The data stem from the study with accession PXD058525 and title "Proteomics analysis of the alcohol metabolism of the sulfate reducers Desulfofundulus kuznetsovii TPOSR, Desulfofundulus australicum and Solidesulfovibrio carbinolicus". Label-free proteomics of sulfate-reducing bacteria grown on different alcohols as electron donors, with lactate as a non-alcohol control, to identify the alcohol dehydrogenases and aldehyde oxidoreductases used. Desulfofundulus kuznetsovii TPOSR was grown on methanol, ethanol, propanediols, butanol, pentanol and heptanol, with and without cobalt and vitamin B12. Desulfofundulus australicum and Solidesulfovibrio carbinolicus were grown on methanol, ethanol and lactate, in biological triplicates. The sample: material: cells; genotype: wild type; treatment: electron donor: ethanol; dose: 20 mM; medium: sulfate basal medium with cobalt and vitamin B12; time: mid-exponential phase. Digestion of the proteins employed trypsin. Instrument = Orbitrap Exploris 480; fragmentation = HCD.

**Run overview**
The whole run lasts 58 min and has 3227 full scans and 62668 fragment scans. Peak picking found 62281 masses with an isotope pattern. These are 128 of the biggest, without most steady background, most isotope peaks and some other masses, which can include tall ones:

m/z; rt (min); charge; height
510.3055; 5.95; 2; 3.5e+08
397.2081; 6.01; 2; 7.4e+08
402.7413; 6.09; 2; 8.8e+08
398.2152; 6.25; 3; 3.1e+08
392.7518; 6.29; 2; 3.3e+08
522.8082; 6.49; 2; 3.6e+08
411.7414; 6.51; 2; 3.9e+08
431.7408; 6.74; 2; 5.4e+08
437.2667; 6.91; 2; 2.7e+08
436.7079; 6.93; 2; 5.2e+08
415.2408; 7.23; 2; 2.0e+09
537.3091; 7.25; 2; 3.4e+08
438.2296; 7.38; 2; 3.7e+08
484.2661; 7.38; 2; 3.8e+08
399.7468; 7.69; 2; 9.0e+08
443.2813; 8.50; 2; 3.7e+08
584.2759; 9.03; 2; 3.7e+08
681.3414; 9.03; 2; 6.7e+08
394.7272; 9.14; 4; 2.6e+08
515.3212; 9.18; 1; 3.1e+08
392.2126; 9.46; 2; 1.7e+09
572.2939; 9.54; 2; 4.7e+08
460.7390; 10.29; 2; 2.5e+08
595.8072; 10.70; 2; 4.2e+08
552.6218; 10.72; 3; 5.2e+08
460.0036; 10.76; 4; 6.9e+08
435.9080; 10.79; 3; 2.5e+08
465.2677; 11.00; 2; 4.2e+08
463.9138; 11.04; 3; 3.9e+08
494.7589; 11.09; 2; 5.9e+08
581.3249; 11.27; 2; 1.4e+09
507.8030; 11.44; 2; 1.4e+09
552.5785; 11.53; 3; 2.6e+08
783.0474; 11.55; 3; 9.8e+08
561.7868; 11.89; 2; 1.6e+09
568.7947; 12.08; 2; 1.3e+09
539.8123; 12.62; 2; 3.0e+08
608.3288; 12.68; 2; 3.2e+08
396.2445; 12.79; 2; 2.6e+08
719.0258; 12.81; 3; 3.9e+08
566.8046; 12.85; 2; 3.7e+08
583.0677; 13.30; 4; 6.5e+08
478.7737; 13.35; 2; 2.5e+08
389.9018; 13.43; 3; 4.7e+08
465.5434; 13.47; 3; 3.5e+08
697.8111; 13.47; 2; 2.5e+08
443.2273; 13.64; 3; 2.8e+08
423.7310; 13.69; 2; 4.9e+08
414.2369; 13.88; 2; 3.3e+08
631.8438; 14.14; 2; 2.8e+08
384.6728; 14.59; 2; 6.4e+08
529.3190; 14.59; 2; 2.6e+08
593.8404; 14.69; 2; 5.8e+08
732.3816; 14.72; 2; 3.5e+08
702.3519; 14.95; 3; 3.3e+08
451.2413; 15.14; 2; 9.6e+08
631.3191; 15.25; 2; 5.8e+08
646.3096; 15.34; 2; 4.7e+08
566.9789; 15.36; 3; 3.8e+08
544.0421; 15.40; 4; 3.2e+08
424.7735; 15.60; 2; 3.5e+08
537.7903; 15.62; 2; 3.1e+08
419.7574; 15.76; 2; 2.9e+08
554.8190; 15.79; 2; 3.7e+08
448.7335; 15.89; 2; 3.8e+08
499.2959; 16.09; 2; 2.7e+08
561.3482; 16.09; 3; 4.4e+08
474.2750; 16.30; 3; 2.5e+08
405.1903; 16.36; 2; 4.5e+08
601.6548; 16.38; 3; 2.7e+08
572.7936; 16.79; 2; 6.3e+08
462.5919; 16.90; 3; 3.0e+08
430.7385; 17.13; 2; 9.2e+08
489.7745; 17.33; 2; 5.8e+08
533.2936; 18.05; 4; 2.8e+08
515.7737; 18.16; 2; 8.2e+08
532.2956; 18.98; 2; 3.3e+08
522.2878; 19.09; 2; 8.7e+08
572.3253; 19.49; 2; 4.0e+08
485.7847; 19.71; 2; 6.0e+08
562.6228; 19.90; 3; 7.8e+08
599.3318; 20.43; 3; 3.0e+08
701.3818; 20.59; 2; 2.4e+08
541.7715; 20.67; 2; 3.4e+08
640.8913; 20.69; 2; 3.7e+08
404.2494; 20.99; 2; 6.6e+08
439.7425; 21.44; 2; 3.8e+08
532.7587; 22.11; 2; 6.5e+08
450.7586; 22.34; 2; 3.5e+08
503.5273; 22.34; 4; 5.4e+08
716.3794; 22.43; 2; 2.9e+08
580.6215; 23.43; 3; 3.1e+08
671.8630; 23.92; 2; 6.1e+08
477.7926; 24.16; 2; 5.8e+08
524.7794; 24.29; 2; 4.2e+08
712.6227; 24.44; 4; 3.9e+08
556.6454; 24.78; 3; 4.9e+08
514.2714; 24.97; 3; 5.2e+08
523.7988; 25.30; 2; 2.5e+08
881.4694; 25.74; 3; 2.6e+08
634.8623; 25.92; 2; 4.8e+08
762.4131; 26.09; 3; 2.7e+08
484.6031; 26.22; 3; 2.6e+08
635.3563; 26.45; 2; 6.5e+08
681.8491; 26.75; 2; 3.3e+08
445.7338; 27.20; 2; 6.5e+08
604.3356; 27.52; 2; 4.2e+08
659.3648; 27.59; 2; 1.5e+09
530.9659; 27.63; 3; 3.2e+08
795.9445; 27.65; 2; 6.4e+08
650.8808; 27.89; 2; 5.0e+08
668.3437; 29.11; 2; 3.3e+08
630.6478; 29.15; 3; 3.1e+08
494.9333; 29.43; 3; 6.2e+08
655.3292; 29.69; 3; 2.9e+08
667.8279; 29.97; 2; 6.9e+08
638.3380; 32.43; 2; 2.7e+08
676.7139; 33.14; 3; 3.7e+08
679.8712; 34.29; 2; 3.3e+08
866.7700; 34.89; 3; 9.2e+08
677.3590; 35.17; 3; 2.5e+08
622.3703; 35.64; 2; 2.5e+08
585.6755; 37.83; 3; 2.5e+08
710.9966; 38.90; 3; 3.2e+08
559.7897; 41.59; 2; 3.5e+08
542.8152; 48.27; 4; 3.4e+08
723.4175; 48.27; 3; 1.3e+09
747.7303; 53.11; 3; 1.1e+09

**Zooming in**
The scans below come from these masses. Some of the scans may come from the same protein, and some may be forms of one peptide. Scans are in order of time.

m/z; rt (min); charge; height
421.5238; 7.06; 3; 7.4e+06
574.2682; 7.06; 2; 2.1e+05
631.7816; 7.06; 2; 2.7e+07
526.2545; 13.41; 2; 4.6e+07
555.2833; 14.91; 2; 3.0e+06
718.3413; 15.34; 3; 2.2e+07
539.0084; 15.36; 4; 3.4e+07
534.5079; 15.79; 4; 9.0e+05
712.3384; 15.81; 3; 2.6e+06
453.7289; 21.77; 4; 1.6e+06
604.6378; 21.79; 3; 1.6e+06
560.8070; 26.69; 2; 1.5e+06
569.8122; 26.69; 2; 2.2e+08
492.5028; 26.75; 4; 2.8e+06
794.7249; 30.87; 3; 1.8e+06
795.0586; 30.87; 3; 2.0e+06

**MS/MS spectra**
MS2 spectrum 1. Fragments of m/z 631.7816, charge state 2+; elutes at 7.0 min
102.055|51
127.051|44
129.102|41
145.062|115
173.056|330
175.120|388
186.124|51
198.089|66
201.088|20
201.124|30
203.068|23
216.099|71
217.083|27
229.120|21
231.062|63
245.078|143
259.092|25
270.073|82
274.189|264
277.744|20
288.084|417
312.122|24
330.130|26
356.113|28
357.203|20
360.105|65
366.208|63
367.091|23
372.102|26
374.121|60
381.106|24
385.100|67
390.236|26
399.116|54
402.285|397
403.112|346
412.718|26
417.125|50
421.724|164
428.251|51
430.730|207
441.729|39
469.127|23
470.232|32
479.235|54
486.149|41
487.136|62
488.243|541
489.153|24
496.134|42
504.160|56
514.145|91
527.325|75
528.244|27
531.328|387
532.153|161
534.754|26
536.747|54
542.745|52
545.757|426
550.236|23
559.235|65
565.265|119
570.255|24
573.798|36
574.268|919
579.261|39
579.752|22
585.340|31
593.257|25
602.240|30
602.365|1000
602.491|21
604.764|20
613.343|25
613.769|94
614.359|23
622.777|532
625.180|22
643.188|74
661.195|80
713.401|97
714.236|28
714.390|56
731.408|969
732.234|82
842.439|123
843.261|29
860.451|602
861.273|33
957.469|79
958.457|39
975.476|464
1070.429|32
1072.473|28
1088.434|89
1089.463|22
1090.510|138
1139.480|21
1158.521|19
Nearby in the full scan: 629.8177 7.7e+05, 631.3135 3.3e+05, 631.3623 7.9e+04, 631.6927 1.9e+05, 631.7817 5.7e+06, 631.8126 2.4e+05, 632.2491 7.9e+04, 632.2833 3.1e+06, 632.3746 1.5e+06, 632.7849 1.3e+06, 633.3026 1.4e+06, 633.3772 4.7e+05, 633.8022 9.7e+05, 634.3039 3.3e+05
Marked peaks:
175.120	y1
274.189	y2
402.285	y3
531.328	y4
602.365	y5
731.408	y6
366.208	y6++
860.451	y7
430.730	y7++
975.476	y8
488.243	y8++
1090.510	y9
545.757	y9++
574.268	y10++
173.056	b2
288.084	b3
403.112	b4
532.153	b5
661.195	b6
732.234	b7
861.273	b8
1088.434	b10
585.340	y5-NH3
713.401	y6-H2O
357.203	y6-H2O++
842.439	y7-H2O
421.724	y7-H2O++
957.469	y8-H2O
958.457	y8-NH3
479.235	y8-H2O++
536.747	y9-H2O++
565.265	y10-H2O++
270.073	b3-H2O
385.100	b4-H2O
514.145	b5-H2O
643.188	b6-H2O
843.261	b8-H2O
1070.429	b10-H2O
145.062	a2
504.160	a5
622.777	precursor-H2O++
201.088	int EA
203.068	int DD-CO
217.083	int DE-CO
231.062	int DD
245.078	int DE
259.092	int EE
312.122	int EEA-H2O
330.130	int EEA
356.113	int DEE-H2O
360.105	int DDE
374.121	int DEE
417.125	int GDDE
428.251	int AEKV
102.055	E immonium
Putative peptide: DGDDEEAEKVR (prob. 99%)
Source protein: Chaperone protein HtpG (htpG, A0A4P6HHB8, Solidesulfovibrio carbinolicus)

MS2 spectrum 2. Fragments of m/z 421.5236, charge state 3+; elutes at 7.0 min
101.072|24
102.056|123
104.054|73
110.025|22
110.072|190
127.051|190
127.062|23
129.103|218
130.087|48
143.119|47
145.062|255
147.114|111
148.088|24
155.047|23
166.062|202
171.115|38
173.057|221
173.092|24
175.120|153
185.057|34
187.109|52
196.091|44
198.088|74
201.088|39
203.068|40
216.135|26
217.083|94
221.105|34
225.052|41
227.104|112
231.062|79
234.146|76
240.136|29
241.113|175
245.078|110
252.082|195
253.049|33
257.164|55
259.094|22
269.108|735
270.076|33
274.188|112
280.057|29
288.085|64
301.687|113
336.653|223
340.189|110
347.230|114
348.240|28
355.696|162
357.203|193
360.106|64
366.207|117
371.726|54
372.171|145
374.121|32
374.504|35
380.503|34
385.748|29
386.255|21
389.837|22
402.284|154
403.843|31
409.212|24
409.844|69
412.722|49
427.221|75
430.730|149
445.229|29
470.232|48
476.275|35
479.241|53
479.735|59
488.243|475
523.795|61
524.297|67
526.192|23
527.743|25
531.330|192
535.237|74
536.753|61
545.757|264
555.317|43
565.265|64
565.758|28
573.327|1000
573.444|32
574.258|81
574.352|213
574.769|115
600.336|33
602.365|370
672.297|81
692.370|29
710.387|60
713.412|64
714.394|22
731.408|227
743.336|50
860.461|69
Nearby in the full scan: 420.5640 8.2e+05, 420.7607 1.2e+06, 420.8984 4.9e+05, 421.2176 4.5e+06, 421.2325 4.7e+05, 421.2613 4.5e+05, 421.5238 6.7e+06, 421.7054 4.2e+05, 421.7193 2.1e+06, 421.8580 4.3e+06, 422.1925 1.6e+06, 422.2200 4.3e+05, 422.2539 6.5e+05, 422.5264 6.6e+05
Same neutral mass as scan 1, at another charge and at about the same time. The peaks in common include scan 1's y3, y4, y5, y6, y6++, y7++, y8++ and y9++.
Marked peaks:
175.120	y1
274.188	y2
402.284	y3
531.330	y4
602.365	y5
301.687	y5++
731.408	y6
366.207	y6++
430.730	y7++
488.243	y8++
545.757	y9++
173.057	b2
288.085	b3
257.164	y2-NH3
357.203	y6-H2O++
479.241	y8-H2O++
536.753	y9-H2O++
565.265	y10-H2O++
565.758	y10-NH3++
155.047	b2-H2O
270.076	b3-H2O
145.062	a2
360.106	int DDE
374.121	int DEE
102.056	E immonium
Putative peptide: DGDDEEAEKVR (prob. 99%)
Source protein: Chaperone protein HtpG (htpG, A0A4P6HHB8, Solidesulfovibrio carbinolicus)
Apparently also in the isolation window: MHPELSK, charge 2, m/z 421.22; its peaks: y1 147.114, y2 234.146, b2 269.108, y3 347.230, y4 476.275, y5 573.327, y6 710.387

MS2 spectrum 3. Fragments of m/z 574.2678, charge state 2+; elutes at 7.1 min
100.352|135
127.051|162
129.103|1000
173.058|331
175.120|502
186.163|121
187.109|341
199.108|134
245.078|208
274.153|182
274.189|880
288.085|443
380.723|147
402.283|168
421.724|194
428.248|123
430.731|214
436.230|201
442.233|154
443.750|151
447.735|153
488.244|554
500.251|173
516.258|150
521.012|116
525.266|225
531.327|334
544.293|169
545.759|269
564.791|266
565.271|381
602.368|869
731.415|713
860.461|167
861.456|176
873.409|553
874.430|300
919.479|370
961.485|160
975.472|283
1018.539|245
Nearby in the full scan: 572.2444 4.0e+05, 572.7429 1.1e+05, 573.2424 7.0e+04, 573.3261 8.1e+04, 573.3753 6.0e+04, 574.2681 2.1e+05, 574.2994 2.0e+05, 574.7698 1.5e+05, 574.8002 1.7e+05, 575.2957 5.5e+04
Compared with scan 1, the neutral mass is about 115.03 Da lighter. The two peak together, so the shorter may have broken off the longer in the ion source. Recurring here: that scan's y4, y5, y6, y7, y7++, y8, y8++ and y9++. Shifted by that mass: that scan's b3 to 173.058 (b2 here), b4 to 288.085 (b3 here).
Marked peaks:
175.120	y1
274.189	y2
402.283	y3
531.327	y4
602.368	y5
731.415	y6
860.461	y7
430.731	y7++
975.472	y8
488.244	y8++
545.759	y9++
173.058	b2
288.085	b3
421.724	y7-H2O++
565.271	precursor-H2O++
245.078	int DE
Putative peptide: GDDEEAEKVR (prob. 99%)
Source protein: Chaperone protein HtpG (htpG, A0A4P6HHB8, Solidesulfovibrio carbinolicus)

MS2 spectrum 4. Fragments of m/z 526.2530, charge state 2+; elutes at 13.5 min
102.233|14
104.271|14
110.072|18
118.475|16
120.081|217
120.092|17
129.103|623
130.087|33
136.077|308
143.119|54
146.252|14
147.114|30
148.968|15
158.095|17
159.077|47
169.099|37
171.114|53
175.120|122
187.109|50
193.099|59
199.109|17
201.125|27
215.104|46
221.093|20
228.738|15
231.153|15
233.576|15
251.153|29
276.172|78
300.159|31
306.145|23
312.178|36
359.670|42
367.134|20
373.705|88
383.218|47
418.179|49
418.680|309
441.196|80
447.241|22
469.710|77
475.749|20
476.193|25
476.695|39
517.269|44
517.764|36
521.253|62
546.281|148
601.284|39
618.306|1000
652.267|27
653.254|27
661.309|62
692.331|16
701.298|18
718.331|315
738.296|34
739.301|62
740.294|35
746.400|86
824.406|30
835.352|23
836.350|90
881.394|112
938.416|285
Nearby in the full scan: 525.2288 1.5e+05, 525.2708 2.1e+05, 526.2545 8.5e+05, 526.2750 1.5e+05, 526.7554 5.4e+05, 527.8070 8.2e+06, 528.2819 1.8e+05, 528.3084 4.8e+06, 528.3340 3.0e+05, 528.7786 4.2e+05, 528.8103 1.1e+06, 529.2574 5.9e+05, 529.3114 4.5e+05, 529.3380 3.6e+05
Marked peaks:
175.120	y1
312.178	y2
383.218	y3
546.281	y4
661.309	y5
718.331	y6
359.670	y6++
881.394	y7
441.196	y7++
938.416	y8
469.710	y8++
171.114	b2
158.095	y1-NH3
701.298	y6-NH3
143.119	a2
110.072	H immonium
136.077	Y immonium
Putative peptide: LGYGDYAHR (prob. 99%)
Source protein: Chaperone protein HtpG (htpG, A0A4P6HHB8, Solidesulfovibrio carbinolicus)

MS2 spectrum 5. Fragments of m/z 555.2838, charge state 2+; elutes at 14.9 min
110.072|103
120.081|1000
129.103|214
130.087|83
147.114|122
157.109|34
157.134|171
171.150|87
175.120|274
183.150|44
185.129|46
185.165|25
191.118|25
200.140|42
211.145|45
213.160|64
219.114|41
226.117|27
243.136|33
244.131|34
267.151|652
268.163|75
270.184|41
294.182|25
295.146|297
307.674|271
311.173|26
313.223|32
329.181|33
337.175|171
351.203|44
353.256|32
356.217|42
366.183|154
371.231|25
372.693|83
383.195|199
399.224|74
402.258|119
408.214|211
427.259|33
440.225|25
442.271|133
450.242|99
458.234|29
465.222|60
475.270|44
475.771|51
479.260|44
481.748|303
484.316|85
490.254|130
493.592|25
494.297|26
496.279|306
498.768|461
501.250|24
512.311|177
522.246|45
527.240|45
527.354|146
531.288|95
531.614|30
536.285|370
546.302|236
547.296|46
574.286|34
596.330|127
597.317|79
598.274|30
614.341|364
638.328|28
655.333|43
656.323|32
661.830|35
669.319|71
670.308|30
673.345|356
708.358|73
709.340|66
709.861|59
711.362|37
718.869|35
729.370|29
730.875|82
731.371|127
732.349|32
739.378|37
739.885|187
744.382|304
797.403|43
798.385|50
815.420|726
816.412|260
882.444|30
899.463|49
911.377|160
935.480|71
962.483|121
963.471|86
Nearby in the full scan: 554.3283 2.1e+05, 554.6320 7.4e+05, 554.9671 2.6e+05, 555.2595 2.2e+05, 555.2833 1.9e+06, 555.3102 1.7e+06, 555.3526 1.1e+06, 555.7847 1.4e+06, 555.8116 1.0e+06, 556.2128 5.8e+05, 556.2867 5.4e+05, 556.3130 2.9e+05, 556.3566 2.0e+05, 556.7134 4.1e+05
Marked peaks:
147.114	y1
294.182	y2
351.203	y3
479.260	y4
536.285	y5
673.345	y6
337.175	y6++
744.382	y7
372.693	y7++
815.420	y8
408.214	y8++
962.483	y9
481.748	y9++
295.146	b2
366.183	b3
129.103	y1-H2O
130.087	y1-NH3
656.323	y6-NH3
798.385	y8-NH3
267.151	a2
191.118	int FA-CO
219.114	int FA
110.072	H immonium
120.081	F immonium
Putative peptide: FFAAHGQGFK (prob. 99%)
Source protein: Chaperone protein HtpG (htpG, A0A4P6HHB8, Solidesulfovibrio carbinolicus)

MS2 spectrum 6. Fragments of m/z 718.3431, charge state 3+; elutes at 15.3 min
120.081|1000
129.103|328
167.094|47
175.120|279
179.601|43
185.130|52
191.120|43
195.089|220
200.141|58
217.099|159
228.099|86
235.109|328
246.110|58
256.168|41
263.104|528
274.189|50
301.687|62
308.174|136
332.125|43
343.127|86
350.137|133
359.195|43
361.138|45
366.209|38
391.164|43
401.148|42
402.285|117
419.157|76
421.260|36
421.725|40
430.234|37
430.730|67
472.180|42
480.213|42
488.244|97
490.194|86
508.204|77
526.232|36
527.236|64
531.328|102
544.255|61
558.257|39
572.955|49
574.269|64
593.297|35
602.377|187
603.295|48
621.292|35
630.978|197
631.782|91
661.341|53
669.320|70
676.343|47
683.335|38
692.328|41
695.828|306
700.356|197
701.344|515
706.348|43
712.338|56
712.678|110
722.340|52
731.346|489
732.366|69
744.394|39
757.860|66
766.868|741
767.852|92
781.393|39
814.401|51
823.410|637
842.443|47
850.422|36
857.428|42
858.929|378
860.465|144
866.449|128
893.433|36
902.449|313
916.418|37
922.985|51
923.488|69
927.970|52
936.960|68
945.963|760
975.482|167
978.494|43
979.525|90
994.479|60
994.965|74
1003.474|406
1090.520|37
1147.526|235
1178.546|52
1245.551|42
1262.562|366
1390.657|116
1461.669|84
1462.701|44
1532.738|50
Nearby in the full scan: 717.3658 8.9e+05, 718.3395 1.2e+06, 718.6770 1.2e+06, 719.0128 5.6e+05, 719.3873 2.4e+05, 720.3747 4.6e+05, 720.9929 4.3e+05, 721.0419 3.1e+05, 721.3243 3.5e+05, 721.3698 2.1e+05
Against scan 2, this peptide measures about 890.46 Da heavier. Recurring here: that scan's y1, y2, y3, y4, y5++, y6++, y7++ and y8++. Shifted by that mass: that scan's b3 to 1178.546 (b12 here).
Marked peaks:
175.120	y1
274.189	y2
402.285	y3
531.328	y4
301.687	y5++
366.209	y6++
430.730	y7++
975.482	y8
488.244	y8++
1147.526	y10
574.269	y10++
1262.562	y11
631.782	y11++
1390.657	y12
695.828	y12++
731.346	y13++
1532.738	y14
766.868	y14++
823.410	y15++
858.929	y16++
902.449	y17++
945.963	y18++
630.978	y18+++
1003.474	y19++
669.320	y19+++
263.104	b2
350.137	b3
508.204	b5
621.292	b6
692.328	b7
1178.546	b12
842.443	y7-H2O
421.725	y7-H2O++
722.340	y13-H2O++
757.860	y14-H2O++
814.401	y15-H2O++
850.422	y16-NH3++
893.433	y17-H2O++
936.960	y18-H2O++
994.479	y19-H2O++
994.965	y19-NH3++
332.125	b3-H2O
419.157	b4-H2O
490.194	b5-H2O
235.109	a2
480.213	a5
593.297	a6
712.338	precursor-H2O+++
185.130	int AL
200.141	int AK
228.099	int SSA-H2O
246.110	int SSA
256.168	int ALA
359.195	int SSAL
361.138	int DSSA
120.081	F immonium
712.678	precursor-H2O+++ 13C
Putative peptide: FDSSALAAKDGDDEEAEKVR (prob. 99%)
Source protein: Chaperone protein HtpG (htpG, A0A4P6HHB8, Solidesulfovibrio carbinolicus)

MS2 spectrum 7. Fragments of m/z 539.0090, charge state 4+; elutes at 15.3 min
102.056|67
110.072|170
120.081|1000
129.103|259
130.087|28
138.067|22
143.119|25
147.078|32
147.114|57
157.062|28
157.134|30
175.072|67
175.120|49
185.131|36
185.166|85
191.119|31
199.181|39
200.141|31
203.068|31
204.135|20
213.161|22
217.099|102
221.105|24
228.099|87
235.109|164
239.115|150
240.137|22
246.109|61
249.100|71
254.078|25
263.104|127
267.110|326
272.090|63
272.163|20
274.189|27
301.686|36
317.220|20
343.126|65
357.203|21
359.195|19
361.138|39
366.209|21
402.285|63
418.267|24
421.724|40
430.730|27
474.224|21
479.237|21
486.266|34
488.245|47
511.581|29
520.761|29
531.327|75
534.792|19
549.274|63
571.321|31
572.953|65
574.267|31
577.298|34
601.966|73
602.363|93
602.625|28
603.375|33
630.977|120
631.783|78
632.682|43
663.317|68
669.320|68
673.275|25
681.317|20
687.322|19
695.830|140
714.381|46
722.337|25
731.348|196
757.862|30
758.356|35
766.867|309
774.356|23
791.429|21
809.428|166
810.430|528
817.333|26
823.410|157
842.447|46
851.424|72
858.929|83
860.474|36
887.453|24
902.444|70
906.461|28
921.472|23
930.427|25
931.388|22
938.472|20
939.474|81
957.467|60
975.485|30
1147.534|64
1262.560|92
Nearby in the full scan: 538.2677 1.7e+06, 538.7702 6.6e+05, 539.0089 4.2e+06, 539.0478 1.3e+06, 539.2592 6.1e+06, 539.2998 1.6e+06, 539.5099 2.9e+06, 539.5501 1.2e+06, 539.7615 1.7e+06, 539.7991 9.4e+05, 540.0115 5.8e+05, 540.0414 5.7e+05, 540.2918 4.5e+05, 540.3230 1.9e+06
Same neutral mass as scan 6, at another charge and at about the same time. The peaks in common include scan 6's y12++, y13++, y14++, y15++, y16++, y17++, y18+++ and y19+++.
Marked peaks:
175.120	y1
274.189	y2
402.285	y3
531.327	y4
602.363	y5
301.686	y5++
366.209	y6++
430.730	y7++
975.485	y8
488.245	y8++
1147.534	y10
574.267	y10++
1262.560	y11
631.783	y11++
695.830	y12++
731.348	y13++
766.867	y14++
511.581	y14+++
823.410	y15++
549.274	y15+++
858.929	y16++
572.953	y16+++
902.444	y17++
601.966	y17+++
630.977	y18+++
669.320	y19+++
263.104	b2
714.381	y6-NH3
357.203	y6-H2O++
842.447	y7-H2O
421.724	y7-H2O++
957.467	y8-H2O
479.237	y8-H2O++
687.322	y12-NH3++
722.337	y13-H2O++
757.862	y14-H2O++
758.356	y14-NH3++
235.109	a2
147.078	int SS-CO
157.062	int SS-H2O
157.134	int AL-CO
175.072	int SS
185.131	int AL
200.141	int AK
203.068	int DS
228.099	int SSA-H2O
246.109	int SSA
272.163	int SAL
359.195	int SSAL
361.138	int DSSA
102.056	E immonium
120.081	F immonium
Putative peptide: FDSSALAAKDGDDEEAEKVR (prob. 99%)
Source protein: Chaperone protein HtpG (htpG, A0A4P6HHB8, Solidesulfovibrio carbinolicus)

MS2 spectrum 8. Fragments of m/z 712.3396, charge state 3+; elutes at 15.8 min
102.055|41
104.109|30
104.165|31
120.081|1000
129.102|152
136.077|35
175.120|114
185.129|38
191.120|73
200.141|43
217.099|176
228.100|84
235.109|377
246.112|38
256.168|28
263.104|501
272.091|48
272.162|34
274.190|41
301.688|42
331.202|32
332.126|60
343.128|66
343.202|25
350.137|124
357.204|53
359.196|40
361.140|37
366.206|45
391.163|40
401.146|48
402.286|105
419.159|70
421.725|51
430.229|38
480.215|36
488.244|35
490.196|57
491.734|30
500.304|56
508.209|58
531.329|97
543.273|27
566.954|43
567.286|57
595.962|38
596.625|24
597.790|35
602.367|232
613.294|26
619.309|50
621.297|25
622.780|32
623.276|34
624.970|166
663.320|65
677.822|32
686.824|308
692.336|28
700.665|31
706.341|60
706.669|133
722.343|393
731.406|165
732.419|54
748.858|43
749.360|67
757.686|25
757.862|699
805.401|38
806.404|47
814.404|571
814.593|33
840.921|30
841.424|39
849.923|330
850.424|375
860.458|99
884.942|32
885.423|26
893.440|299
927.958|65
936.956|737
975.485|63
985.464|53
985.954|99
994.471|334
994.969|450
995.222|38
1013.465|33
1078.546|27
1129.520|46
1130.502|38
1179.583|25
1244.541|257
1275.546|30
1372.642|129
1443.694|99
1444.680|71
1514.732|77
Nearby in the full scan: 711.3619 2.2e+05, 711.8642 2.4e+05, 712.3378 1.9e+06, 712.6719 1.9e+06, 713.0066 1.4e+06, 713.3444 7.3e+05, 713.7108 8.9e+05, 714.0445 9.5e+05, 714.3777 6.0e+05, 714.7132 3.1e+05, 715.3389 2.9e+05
Against scan 7, the neutral mass is about 18.01 Da lighter. The peaks in common include that scan's y2, y3, y4, y5, y5++, y6++, y8 and y8++. Shifted by that mass, divided by the ion's charge: scan 7's y10 to 1129.520, y11 to 1244.541, y11++ to 622.780, y12++ to 686.824, y13++ to 722.343.
Marked peaks:
175.120	y1
274.190	y2
402.286	y3
531.329	y4
602.367	y5
301.688	y5++
731.406	y6
366.206	y6++
860.458	y7
975.485	y8
488.244	y8++
1129.520	y10
1244.541	y11
622.780	y11++
1372.642	y12
686.824	y12++
1443.694	y13
722.343	y13++
1514.732	y14
757.862	y14++
814.404	y15++
849.923	y16++
893.440	y17++
595.962	y17+++
936.956	y18++
624.970	y18+++
994.471	y19++
663.320	y19+++
263.104	b2
350.137	b3
508.209	b5
621.297	b6
692.336	b7
1275.546	b13
357.204	y6-H2O++
421.725	y7-H2O++
677.822	y12-H2O++
748.858	y14-H2O++
805.401	y15-H2O++
840.921	y16-H2O++
927.958	y18-H2O++
985.464	y19-H2O++
985.954	y19-NH3++
332.126	b3-H2O
419.159	b4-H2O
490.196	b5-H2O
235.109	a2
480.215	a5
706.341	precursor-H2O+++
706.669	precursor-NH3+++
185.129	int AL
200.141	int AK
228.100	int SSA-H2O
246.112	int SSA
256.168	int ALA
272.162	int SAL
343.202	int SALA
359.196	int SSAL
361.140	int DSSA
102.055	E immonium
120.081	F immonium
623.276	y11++ 13C
749.360	y14-H2O++ 13C
841.424	y16-H2O++ 13C
850.424	y16++ 13C
994.969	y19++ 13C
Putative peptide: FDSSALAAKDGD[Dehydrated]DEEAEKVR (prob. 60%); alternatively FDSSALAAKD[Dehydrated]GDDEEAEKVR (prob. 30%)
Source protein: Chaperone protein HtpG (htpG, A0A4P6HHB8, Solidesulfovibrio carbinolicus)

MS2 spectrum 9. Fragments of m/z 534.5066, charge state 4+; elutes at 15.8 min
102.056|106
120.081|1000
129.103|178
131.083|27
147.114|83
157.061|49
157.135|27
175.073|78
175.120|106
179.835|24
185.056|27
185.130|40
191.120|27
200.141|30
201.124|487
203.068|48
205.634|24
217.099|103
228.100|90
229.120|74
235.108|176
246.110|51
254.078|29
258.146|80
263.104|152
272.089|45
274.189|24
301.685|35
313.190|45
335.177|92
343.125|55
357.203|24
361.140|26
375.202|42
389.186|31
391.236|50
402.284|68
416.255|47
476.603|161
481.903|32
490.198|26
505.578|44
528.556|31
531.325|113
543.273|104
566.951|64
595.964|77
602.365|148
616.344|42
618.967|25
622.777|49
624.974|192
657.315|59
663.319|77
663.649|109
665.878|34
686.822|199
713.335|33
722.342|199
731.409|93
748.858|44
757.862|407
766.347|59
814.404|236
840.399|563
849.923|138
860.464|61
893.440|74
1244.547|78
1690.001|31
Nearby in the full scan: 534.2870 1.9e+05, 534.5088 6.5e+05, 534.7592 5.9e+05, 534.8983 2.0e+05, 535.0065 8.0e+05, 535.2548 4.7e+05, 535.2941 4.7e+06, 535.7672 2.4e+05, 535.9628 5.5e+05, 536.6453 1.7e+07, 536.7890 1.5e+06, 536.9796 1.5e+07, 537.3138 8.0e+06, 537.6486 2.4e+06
Marked peaks:
175.120	y1
274.189	y2
402.284	y3
531.325	y4
602.365	y5
301.685	y5++
731.409	y6
1244.547	y11
622.777	y11++
686.822	y12++
722.342	y13++
481.903	y13+++
757.862	y14++
505.578	y14+++
814.404	y15++
543.273	y15+++
849.923	y16++
566.951	y16+++
893.440	y17++
595.964	y17+++
624.974	y18+++
663.319	y19+++
263.104	b2
357.203	y6-H2O++
713.335	y13-H2O++
748.858	y14-H2O++
490.198	b5-H2O
235.108	a2
157.061	int SS-H2O
157.135	int AL-CO
175.073	int SS
185.056	int DS-H2O
185.130	int AL
200.141	int AK
203.068	int DS
228.100	int SSA-H2O
246.110	int SSA
258.146	int EK
361.140	int DSSA
102.056	E immonium
120.081	F immonium
663.649	y19+++ 13C
Putative peptide: FDSSALAAKD[Dehydrated]GDDEEAEKVR (prob. 30%); alternatively FDSSALAAKDGD[Dehydrated]DEEAEKVR (prob. 30%); alternatively FDSSALAAKDGDD[Dehydrated]EEAEKVR (prob. 30%); alternatively none of these (prob. 10%)
Source protein: Chaperone protein HtpG (htpG, A0A4P6HHB8, Solidesulfovibrio carbinolicus)

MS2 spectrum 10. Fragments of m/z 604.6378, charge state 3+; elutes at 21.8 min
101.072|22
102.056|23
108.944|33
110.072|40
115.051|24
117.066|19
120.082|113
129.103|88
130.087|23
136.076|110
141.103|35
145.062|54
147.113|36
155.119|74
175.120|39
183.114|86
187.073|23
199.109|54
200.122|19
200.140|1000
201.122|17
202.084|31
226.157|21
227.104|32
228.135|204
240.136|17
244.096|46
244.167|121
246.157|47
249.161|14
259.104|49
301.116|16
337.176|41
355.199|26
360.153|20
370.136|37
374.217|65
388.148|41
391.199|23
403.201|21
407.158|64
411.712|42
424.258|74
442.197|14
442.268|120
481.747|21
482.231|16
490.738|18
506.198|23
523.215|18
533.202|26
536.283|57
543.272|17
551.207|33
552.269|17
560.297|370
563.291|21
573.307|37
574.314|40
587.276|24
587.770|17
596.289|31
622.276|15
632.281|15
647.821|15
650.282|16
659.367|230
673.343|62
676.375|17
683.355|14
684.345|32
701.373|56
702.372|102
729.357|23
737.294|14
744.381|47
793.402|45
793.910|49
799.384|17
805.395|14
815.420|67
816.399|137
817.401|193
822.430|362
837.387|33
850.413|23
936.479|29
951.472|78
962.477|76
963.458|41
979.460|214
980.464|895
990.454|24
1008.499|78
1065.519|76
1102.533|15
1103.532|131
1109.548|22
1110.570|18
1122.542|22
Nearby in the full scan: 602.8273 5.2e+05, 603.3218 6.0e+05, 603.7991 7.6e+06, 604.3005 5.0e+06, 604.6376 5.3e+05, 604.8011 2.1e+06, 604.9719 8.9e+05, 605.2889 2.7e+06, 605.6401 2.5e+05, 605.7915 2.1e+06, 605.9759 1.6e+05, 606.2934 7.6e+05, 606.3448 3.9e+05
Against scan 5, the neutral mass is about 702.34 Da heavier. The peaks in common include scan 5's y1, y5, y6, y6++, y7, y8, y9 and y9++.
Marked peaks:
147.113	y1
240.136	y4++
536.283	y5
673.343	y6
337.176	y6++
744.381	y7
815.420	y8
962.477	y9
481.747	y9++
1109.548	y10
647.821	y12++
729.357	y13++
793.402	y14++
227.104	b2
355.199	b3
850.413	b7
129.103	y1-H2O
130.087	y1-NH3
979.460	b8-H2O
980.464	b8-NH3
1122.542	b10-NH3
199.109	a2
101.072	Q immonium
102.056	E immonium
110.072	H immonium
120.082	F immonium
136.076	Y immonium
793.910	y14++ 13C
Putative peptide: PEKYNAFFAAHGQGFK (prob. 99%)
Source protein: Chaperone protein HtpG (htpG, A0A4P6HHB8, Solidesulfovibrio carbinolicus)

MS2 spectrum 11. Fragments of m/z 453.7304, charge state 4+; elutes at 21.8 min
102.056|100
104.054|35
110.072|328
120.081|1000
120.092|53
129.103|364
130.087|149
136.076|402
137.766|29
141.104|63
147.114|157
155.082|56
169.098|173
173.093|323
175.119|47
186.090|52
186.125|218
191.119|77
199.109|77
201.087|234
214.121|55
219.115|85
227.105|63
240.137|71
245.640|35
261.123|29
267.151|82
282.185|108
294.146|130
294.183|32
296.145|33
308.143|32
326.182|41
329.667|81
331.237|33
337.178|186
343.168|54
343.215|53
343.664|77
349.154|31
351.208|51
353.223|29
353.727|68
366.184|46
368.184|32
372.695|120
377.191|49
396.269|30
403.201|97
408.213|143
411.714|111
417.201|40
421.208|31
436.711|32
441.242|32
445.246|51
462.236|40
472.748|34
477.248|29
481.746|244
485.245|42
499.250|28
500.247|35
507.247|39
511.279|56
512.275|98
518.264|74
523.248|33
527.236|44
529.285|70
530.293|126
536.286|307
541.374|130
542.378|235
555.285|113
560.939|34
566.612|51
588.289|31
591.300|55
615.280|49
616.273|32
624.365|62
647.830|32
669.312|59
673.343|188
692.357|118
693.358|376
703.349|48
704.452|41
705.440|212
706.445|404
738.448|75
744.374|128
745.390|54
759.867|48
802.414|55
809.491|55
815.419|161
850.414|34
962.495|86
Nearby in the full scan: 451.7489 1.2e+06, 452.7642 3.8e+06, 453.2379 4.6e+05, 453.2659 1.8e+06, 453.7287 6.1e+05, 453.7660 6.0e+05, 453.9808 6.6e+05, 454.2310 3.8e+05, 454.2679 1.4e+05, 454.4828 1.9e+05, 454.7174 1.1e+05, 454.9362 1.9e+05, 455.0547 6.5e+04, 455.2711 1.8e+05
Same neutral mass as scan 10, at another charge and at about the same time. The peaks in common include scan 10's y5, y6, y6++, y7, y8, y9, y9++ and y12++.
Marked peaks:
147.114	y1
294.183	y2
351.208	y3
240.137	y4++
536.286	y5
673.343	y6
337.178	y6++
744.374	y7
372.695	y7++
815.419	y8
408.213	y8++
962.495	y9
481.746	y9++
555.285	y10++
647.830	y12++
227.105	b2
518.264	b4
703.349	b6
850.414	b7
499.250	b8++
759.867	b14++
129.103	y1-H2O
130.087	y1-NH3
462.236	y4-NH3
169.098	b3-H2O++
500.247	b4-H2O
615.280	b5-NH3
308.143	b5-NH3++
343.168	b6-H2O++
343.664	b6-NH3++
417.201	b7-NH3++
199.109	a2
186.090	int NA
191.119	int AF-CO
219.115	int AF
349.154	int YNA
366.184	int AFF
403.201	int EKY-H2O
421.208	int EKY
477.248	int KYNA
102.056	E immonium
110.072	H immonium
120.081	F immonium
136.076	Y immonium
Putative peptide: PEKYNAFFAAHGQGFK (prob. 99%)
Source protein: Chaperone protein HtpG (htpG, A0A4P6HHB8, Solidesulfovibrio carbinolicus)

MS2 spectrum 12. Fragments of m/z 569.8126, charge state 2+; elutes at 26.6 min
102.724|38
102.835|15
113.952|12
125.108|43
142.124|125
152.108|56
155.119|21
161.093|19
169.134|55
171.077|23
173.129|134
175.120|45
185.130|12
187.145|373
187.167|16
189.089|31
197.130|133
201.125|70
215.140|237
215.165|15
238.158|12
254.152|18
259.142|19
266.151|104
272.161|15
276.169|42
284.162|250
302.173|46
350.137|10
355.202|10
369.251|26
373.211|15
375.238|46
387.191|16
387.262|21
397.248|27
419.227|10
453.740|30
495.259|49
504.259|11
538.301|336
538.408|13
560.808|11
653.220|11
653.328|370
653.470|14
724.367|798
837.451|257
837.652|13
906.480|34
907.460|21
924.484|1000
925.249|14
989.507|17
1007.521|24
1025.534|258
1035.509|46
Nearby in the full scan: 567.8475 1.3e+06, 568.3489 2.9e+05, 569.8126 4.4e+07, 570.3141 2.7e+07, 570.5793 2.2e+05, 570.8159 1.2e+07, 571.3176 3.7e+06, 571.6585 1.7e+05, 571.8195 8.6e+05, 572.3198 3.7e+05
Marked peaks:
175.120	y1
276.169	y2
375.238	y3
538.301	y4
653.328	y5
724.367	y6
837.451	y7
419.227	y7++
924.484	y8
1025.534	y9
215.140	b2
302.173	b3
259.142	y2-NH3
906.480	y8-H2O
907.460	y8-NH3
453.740	y8-H2O++
1007.521	y9-H2O
504.259	y9-H2O++
197.130	b2-H2O
284.162	b3-H2O
397.248	b4-H2O
187.145	a2
560.808	precursor-H2O++
161.093	int TS-CO
171.077	int TS-H2O
173.129	int SL-CO
185.130	int LA
189.089	int TS
201.125	int SL
254.152	int SLA-H2O
272.161	int SLA
350.137	int ADY
373.211	int TSLA
387.191	int SLAD
Putative peptide: LTSLADYVTR (prob. 99%)
Source protein: Chaperone protein HtpG (htpG, A0A4P6HHB8, Solidesulfovibrio carbinolicus)

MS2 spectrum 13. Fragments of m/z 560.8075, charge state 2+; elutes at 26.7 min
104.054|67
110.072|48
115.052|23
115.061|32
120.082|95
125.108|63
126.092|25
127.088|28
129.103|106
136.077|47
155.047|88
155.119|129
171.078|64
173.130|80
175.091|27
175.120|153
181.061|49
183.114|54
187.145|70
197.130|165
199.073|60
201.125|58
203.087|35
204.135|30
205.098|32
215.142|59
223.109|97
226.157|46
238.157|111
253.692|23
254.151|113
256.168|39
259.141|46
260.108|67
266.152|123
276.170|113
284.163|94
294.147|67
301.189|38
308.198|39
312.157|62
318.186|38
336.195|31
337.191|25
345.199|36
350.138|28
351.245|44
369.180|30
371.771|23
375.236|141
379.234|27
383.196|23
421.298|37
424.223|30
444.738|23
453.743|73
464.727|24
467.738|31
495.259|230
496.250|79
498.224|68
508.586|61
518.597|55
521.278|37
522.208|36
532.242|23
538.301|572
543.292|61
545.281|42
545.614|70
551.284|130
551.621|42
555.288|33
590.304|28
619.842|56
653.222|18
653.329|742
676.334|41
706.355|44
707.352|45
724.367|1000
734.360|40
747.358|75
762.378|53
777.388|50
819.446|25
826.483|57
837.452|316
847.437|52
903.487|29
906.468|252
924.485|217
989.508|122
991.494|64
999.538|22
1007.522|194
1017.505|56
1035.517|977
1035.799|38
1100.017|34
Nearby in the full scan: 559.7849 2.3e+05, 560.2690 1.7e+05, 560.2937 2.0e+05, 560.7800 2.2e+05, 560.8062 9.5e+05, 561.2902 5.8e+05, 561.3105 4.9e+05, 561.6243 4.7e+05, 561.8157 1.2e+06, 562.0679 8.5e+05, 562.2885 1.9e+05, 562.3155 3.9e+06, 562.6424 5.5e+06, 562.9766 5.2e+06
Against scan 12, the neutral mass is about 18.01 Da lighter. The peaks in common include scan 12's b2, y1, y2, y3, y4, y5, y6 and y7. Moved by the same mass: scan 12's b3 to 284.163, y8 to 906.468, y9 to 1007.522.
Marked peaks:
175.120	y1
276.170	y2
375.236	y3
538.301	y4
653.329	y5
724.367	y6
837.452	y7
906.468	y8
453.743	y8++
1007.522	y9
215.142	b2
284.163	b3
259.141	y2-NH3
521.278	y4-NH3
706.355	y6-H2O
819.446	y7-H2O
444.738	y8-H2O++
989.508	y9-H2O
495.259	y9-H2O++
197.130	b2-H2O
266.152	b3-H2O
379.234	b4-H2O
187.145	a2
256.168	a3
155.119	int S[Dehydrated]L-CO
171.078	int TS[Dehydrated]
173.130	int VT-CO
183.114	int S[Dehydrated]L
201.125	int VT
254.151	int S[Dehydrated]LA
350.138	int ADY
369.180	int S[Dehydrated]LAD
136.077	Y immonium
Putative peptide: LTS[Dehydrated]LADYVTR (prob. 50%); alternatively LT[Dehydrated]SLADYVTR (prob. 40%)
Source protein: Chaperone protein HtpG (htpG, A0A4P6HHB8, Solidesulfovibrio carbinolicus)

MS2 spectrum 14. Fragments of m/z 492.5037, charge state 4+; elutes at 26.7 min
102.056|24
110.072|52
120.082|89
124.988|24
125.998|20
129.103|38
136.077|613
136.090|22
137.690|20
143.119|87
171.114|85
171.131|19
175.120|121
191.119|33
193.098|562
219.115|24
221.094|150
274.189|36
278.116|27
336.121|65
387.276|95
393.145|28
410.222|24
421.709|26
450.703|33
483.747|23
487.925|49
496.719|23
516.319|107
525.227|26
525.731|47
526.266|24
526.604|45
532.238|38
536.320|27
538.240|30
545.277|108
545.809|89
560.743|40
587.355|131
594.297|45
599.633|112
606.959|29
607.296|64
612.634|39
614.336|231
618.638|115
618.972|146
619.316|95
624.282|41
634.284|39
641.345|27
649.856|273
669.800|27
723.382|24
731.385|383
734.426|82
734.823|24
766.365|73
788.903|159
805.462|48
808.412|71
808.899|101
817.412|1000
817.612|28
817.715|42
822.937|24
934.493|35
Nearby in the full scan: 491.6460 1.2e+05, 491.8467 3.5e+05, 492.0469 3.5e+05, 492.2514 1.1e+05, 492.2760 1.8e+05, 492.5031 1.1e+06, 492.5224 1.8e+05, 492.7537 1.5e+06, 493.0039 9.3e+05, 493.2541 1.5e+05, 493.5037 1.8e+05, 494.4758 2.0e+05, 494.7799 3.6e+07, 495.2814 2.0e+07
Compared with scan 4, the neutral mass is about 915.49 Da heavier. Recurring here: scan 4's b2 and y1. Shifted by that mass, divided by the ion's charge: scan 4's y6++ to 817.412 (y14++ here).
Marked peaks:
175.120	y1
274.189	y2
387.276	y3
516.319	y4
587.355	y5
734.426	y6
805.462	y7
545.809	y9++
614.336	y10++
649.856	y11++
731.385	y12++
487.925	y12+++
788.903	y13++
526.266	y13+++
817.412	y14++
545.277	y14+++
599.633	y15+++
618.638	y16+++
171.114	b2
641.345	y11-NH3++
808.412	y14-H2O++
808.899	y14-NH3++
143.119	a2
191.119	int AF-CO
193.098	int GY-CO
219.115	int AF
221.094	int GY
278.116	int GYG
336.121	int YGD
393.145	int GYGD
102.056	E immonium
110.072	H immonium
120.082	F immonium
136.077	Y immonium
618.972	y16+++ 13C
Putative peptide: LGYGDYAHREAFAELVR (prob. 99%)
Source protein: Chaperone protein HtpG (htpG, A0A4P6HHB8, Solidesulfovibrio carbinolicus)

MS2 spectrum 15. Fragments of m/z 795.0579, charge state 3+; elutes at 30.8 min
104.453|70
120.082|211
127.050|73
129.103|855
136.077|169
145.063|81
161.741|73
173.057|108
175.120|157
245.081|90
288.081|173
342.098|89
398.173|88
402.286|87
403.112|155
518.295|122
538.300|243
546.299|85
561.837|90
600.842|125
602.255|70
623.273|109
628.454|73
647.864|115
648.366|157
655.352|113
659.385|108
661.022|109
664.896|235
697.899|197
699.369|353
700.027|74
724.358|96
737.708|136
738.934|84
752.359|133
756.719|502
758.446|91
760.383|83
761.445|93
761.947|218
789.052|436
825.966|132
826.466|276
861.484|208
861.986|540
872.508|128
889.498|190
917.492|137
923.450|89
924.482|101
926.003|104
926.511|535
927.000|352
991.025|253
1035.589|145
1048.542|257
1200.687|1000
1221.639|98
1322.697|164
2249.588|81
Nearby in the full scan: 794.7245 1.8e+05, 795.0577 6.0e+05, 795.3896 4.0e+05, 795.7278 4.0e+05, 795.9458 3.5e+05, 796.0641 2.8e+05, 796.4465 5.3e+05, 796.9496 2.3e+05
Marked peaks:
175.120	y1
538.300	y4
924.482	y8
647.864	y11++
761.445	y13++
825.966	y14++
861.484	y15++
926.003	y16++
173.057	b2
288.081	b3
403.112	b4
917.492	y16-NH3++
145.063	a2
789.052	precursor-NH3+++
136.077	Y immonium
648.366	y11++ 13C
761.947	y13++ 13C
826.466	y14++ 13C
861.986	y15++ 13C
926.511	y16++ 13C
Putative peptide: DGDDEEAEKVRLTSLADYVTR at M+1 (prob. 99%)
Source protein: Chaperone protein HtpG (htpG, A0A4P6HHB8, Solidesulfovibrio carbinolicus)

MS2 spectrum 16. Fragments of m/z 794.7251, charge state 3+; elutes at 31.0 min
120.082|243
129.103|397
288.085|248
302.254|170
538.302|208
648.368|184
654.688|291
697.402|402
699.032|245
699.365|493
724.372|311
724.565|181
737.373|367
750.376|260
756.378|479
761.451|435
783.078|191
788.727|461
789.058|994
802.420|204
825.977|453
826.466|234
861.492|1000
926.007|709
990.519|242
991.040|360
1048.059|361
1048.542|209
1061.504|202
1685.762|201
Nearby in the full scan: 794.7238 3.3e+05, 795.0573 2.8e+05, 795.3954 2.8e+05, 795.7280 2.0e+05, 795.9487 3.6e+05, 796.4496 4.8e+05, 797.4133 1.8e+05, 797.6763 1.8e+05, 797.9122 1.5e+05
Compared with scan 2, this peptide measures about 1119.60 Da heavier. Recurring here: scan 2's b3. Moved by the same mass, divided by the ion's charge: scan 2's y5++ to 861.492 (y15++ here), y6++ to 926.007 (y16++ here), y7++ to 990.519 (y17++ here), y8++ to 1048.059 (y18++ here).
Marked peaks:
538.302	y4
724.372	y6
697.402	y12++
761.451	y13++
825.977	y14++
861.492	y15++
926.007	y16++
990.519	y17++
1048.059	y18++
699.032	y18+++
737.373	y19+++
288.085	b3
788.727	precursor-H2O+++
789.058	precursor-NH3+++
699.365	y18+++ 13C
Putative peptide: DGDDEEAEKVRLTSLADYVTR (prob. 90%)
Source protein: Chaperone protein HtpG (htpG, A0A4P6HHB8, Solidesulfovibrio carbinolicus)

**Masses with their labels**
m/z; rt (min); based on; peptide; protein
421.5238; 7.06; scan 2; DGDDEEAEKVR; htpG
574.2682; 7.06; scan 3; GDDEEAEKVR; htpG
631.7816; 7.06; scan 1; DGDDEEAEKVR; htpG
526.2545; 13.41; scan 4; LGYGDYAHR; htpG
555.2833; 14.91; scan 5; FFAAHGQGFK; htpG
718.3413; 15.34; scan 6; FDSSALAAKDGDDEEAEKVR; htpG
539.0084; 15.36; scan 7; FDSSALAAKDGDDEEAEKVR; htpG
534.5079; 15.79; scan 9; FDSSALAAKD[Dehydrated]GDDEEAEKVR (site uncertain); htpG
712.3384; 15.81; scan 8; FDSSALAAKDGD[Dehydrated]DEEAEKVR (site uncertain); htpG
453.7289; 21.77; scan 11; PEKYNAFFAAHGQGFK; htpG
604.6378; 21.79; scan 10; PEKYNAFFAAHGQGFK; htpG
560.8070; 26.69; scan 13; LTS[Dehydrated]LADYVTR (site uncertain); htpG
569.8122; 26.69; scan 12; LTSLADYVTR; htpG
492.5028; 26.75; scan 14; LGYGDYAHREAFAELVR; htpG
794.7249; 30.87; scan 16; DGDDEEAEKVRLTSLADYVTR; htpG
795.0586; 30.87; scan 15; DGDDEEAEKVRLTSLADYVTR at M+1; htpG

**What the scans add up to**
- Scans 1, 2, 3, 4, 5, 6, 7, 8, 9, 10, 11, 12, 13, 14, 15 and 16: 9 peptides of Chaperone protein HtpG (htpG, A0A4P6HHB8, Solidesulfovibrio carbinolicus). These scans cover residues 359-421 of its 639 residues.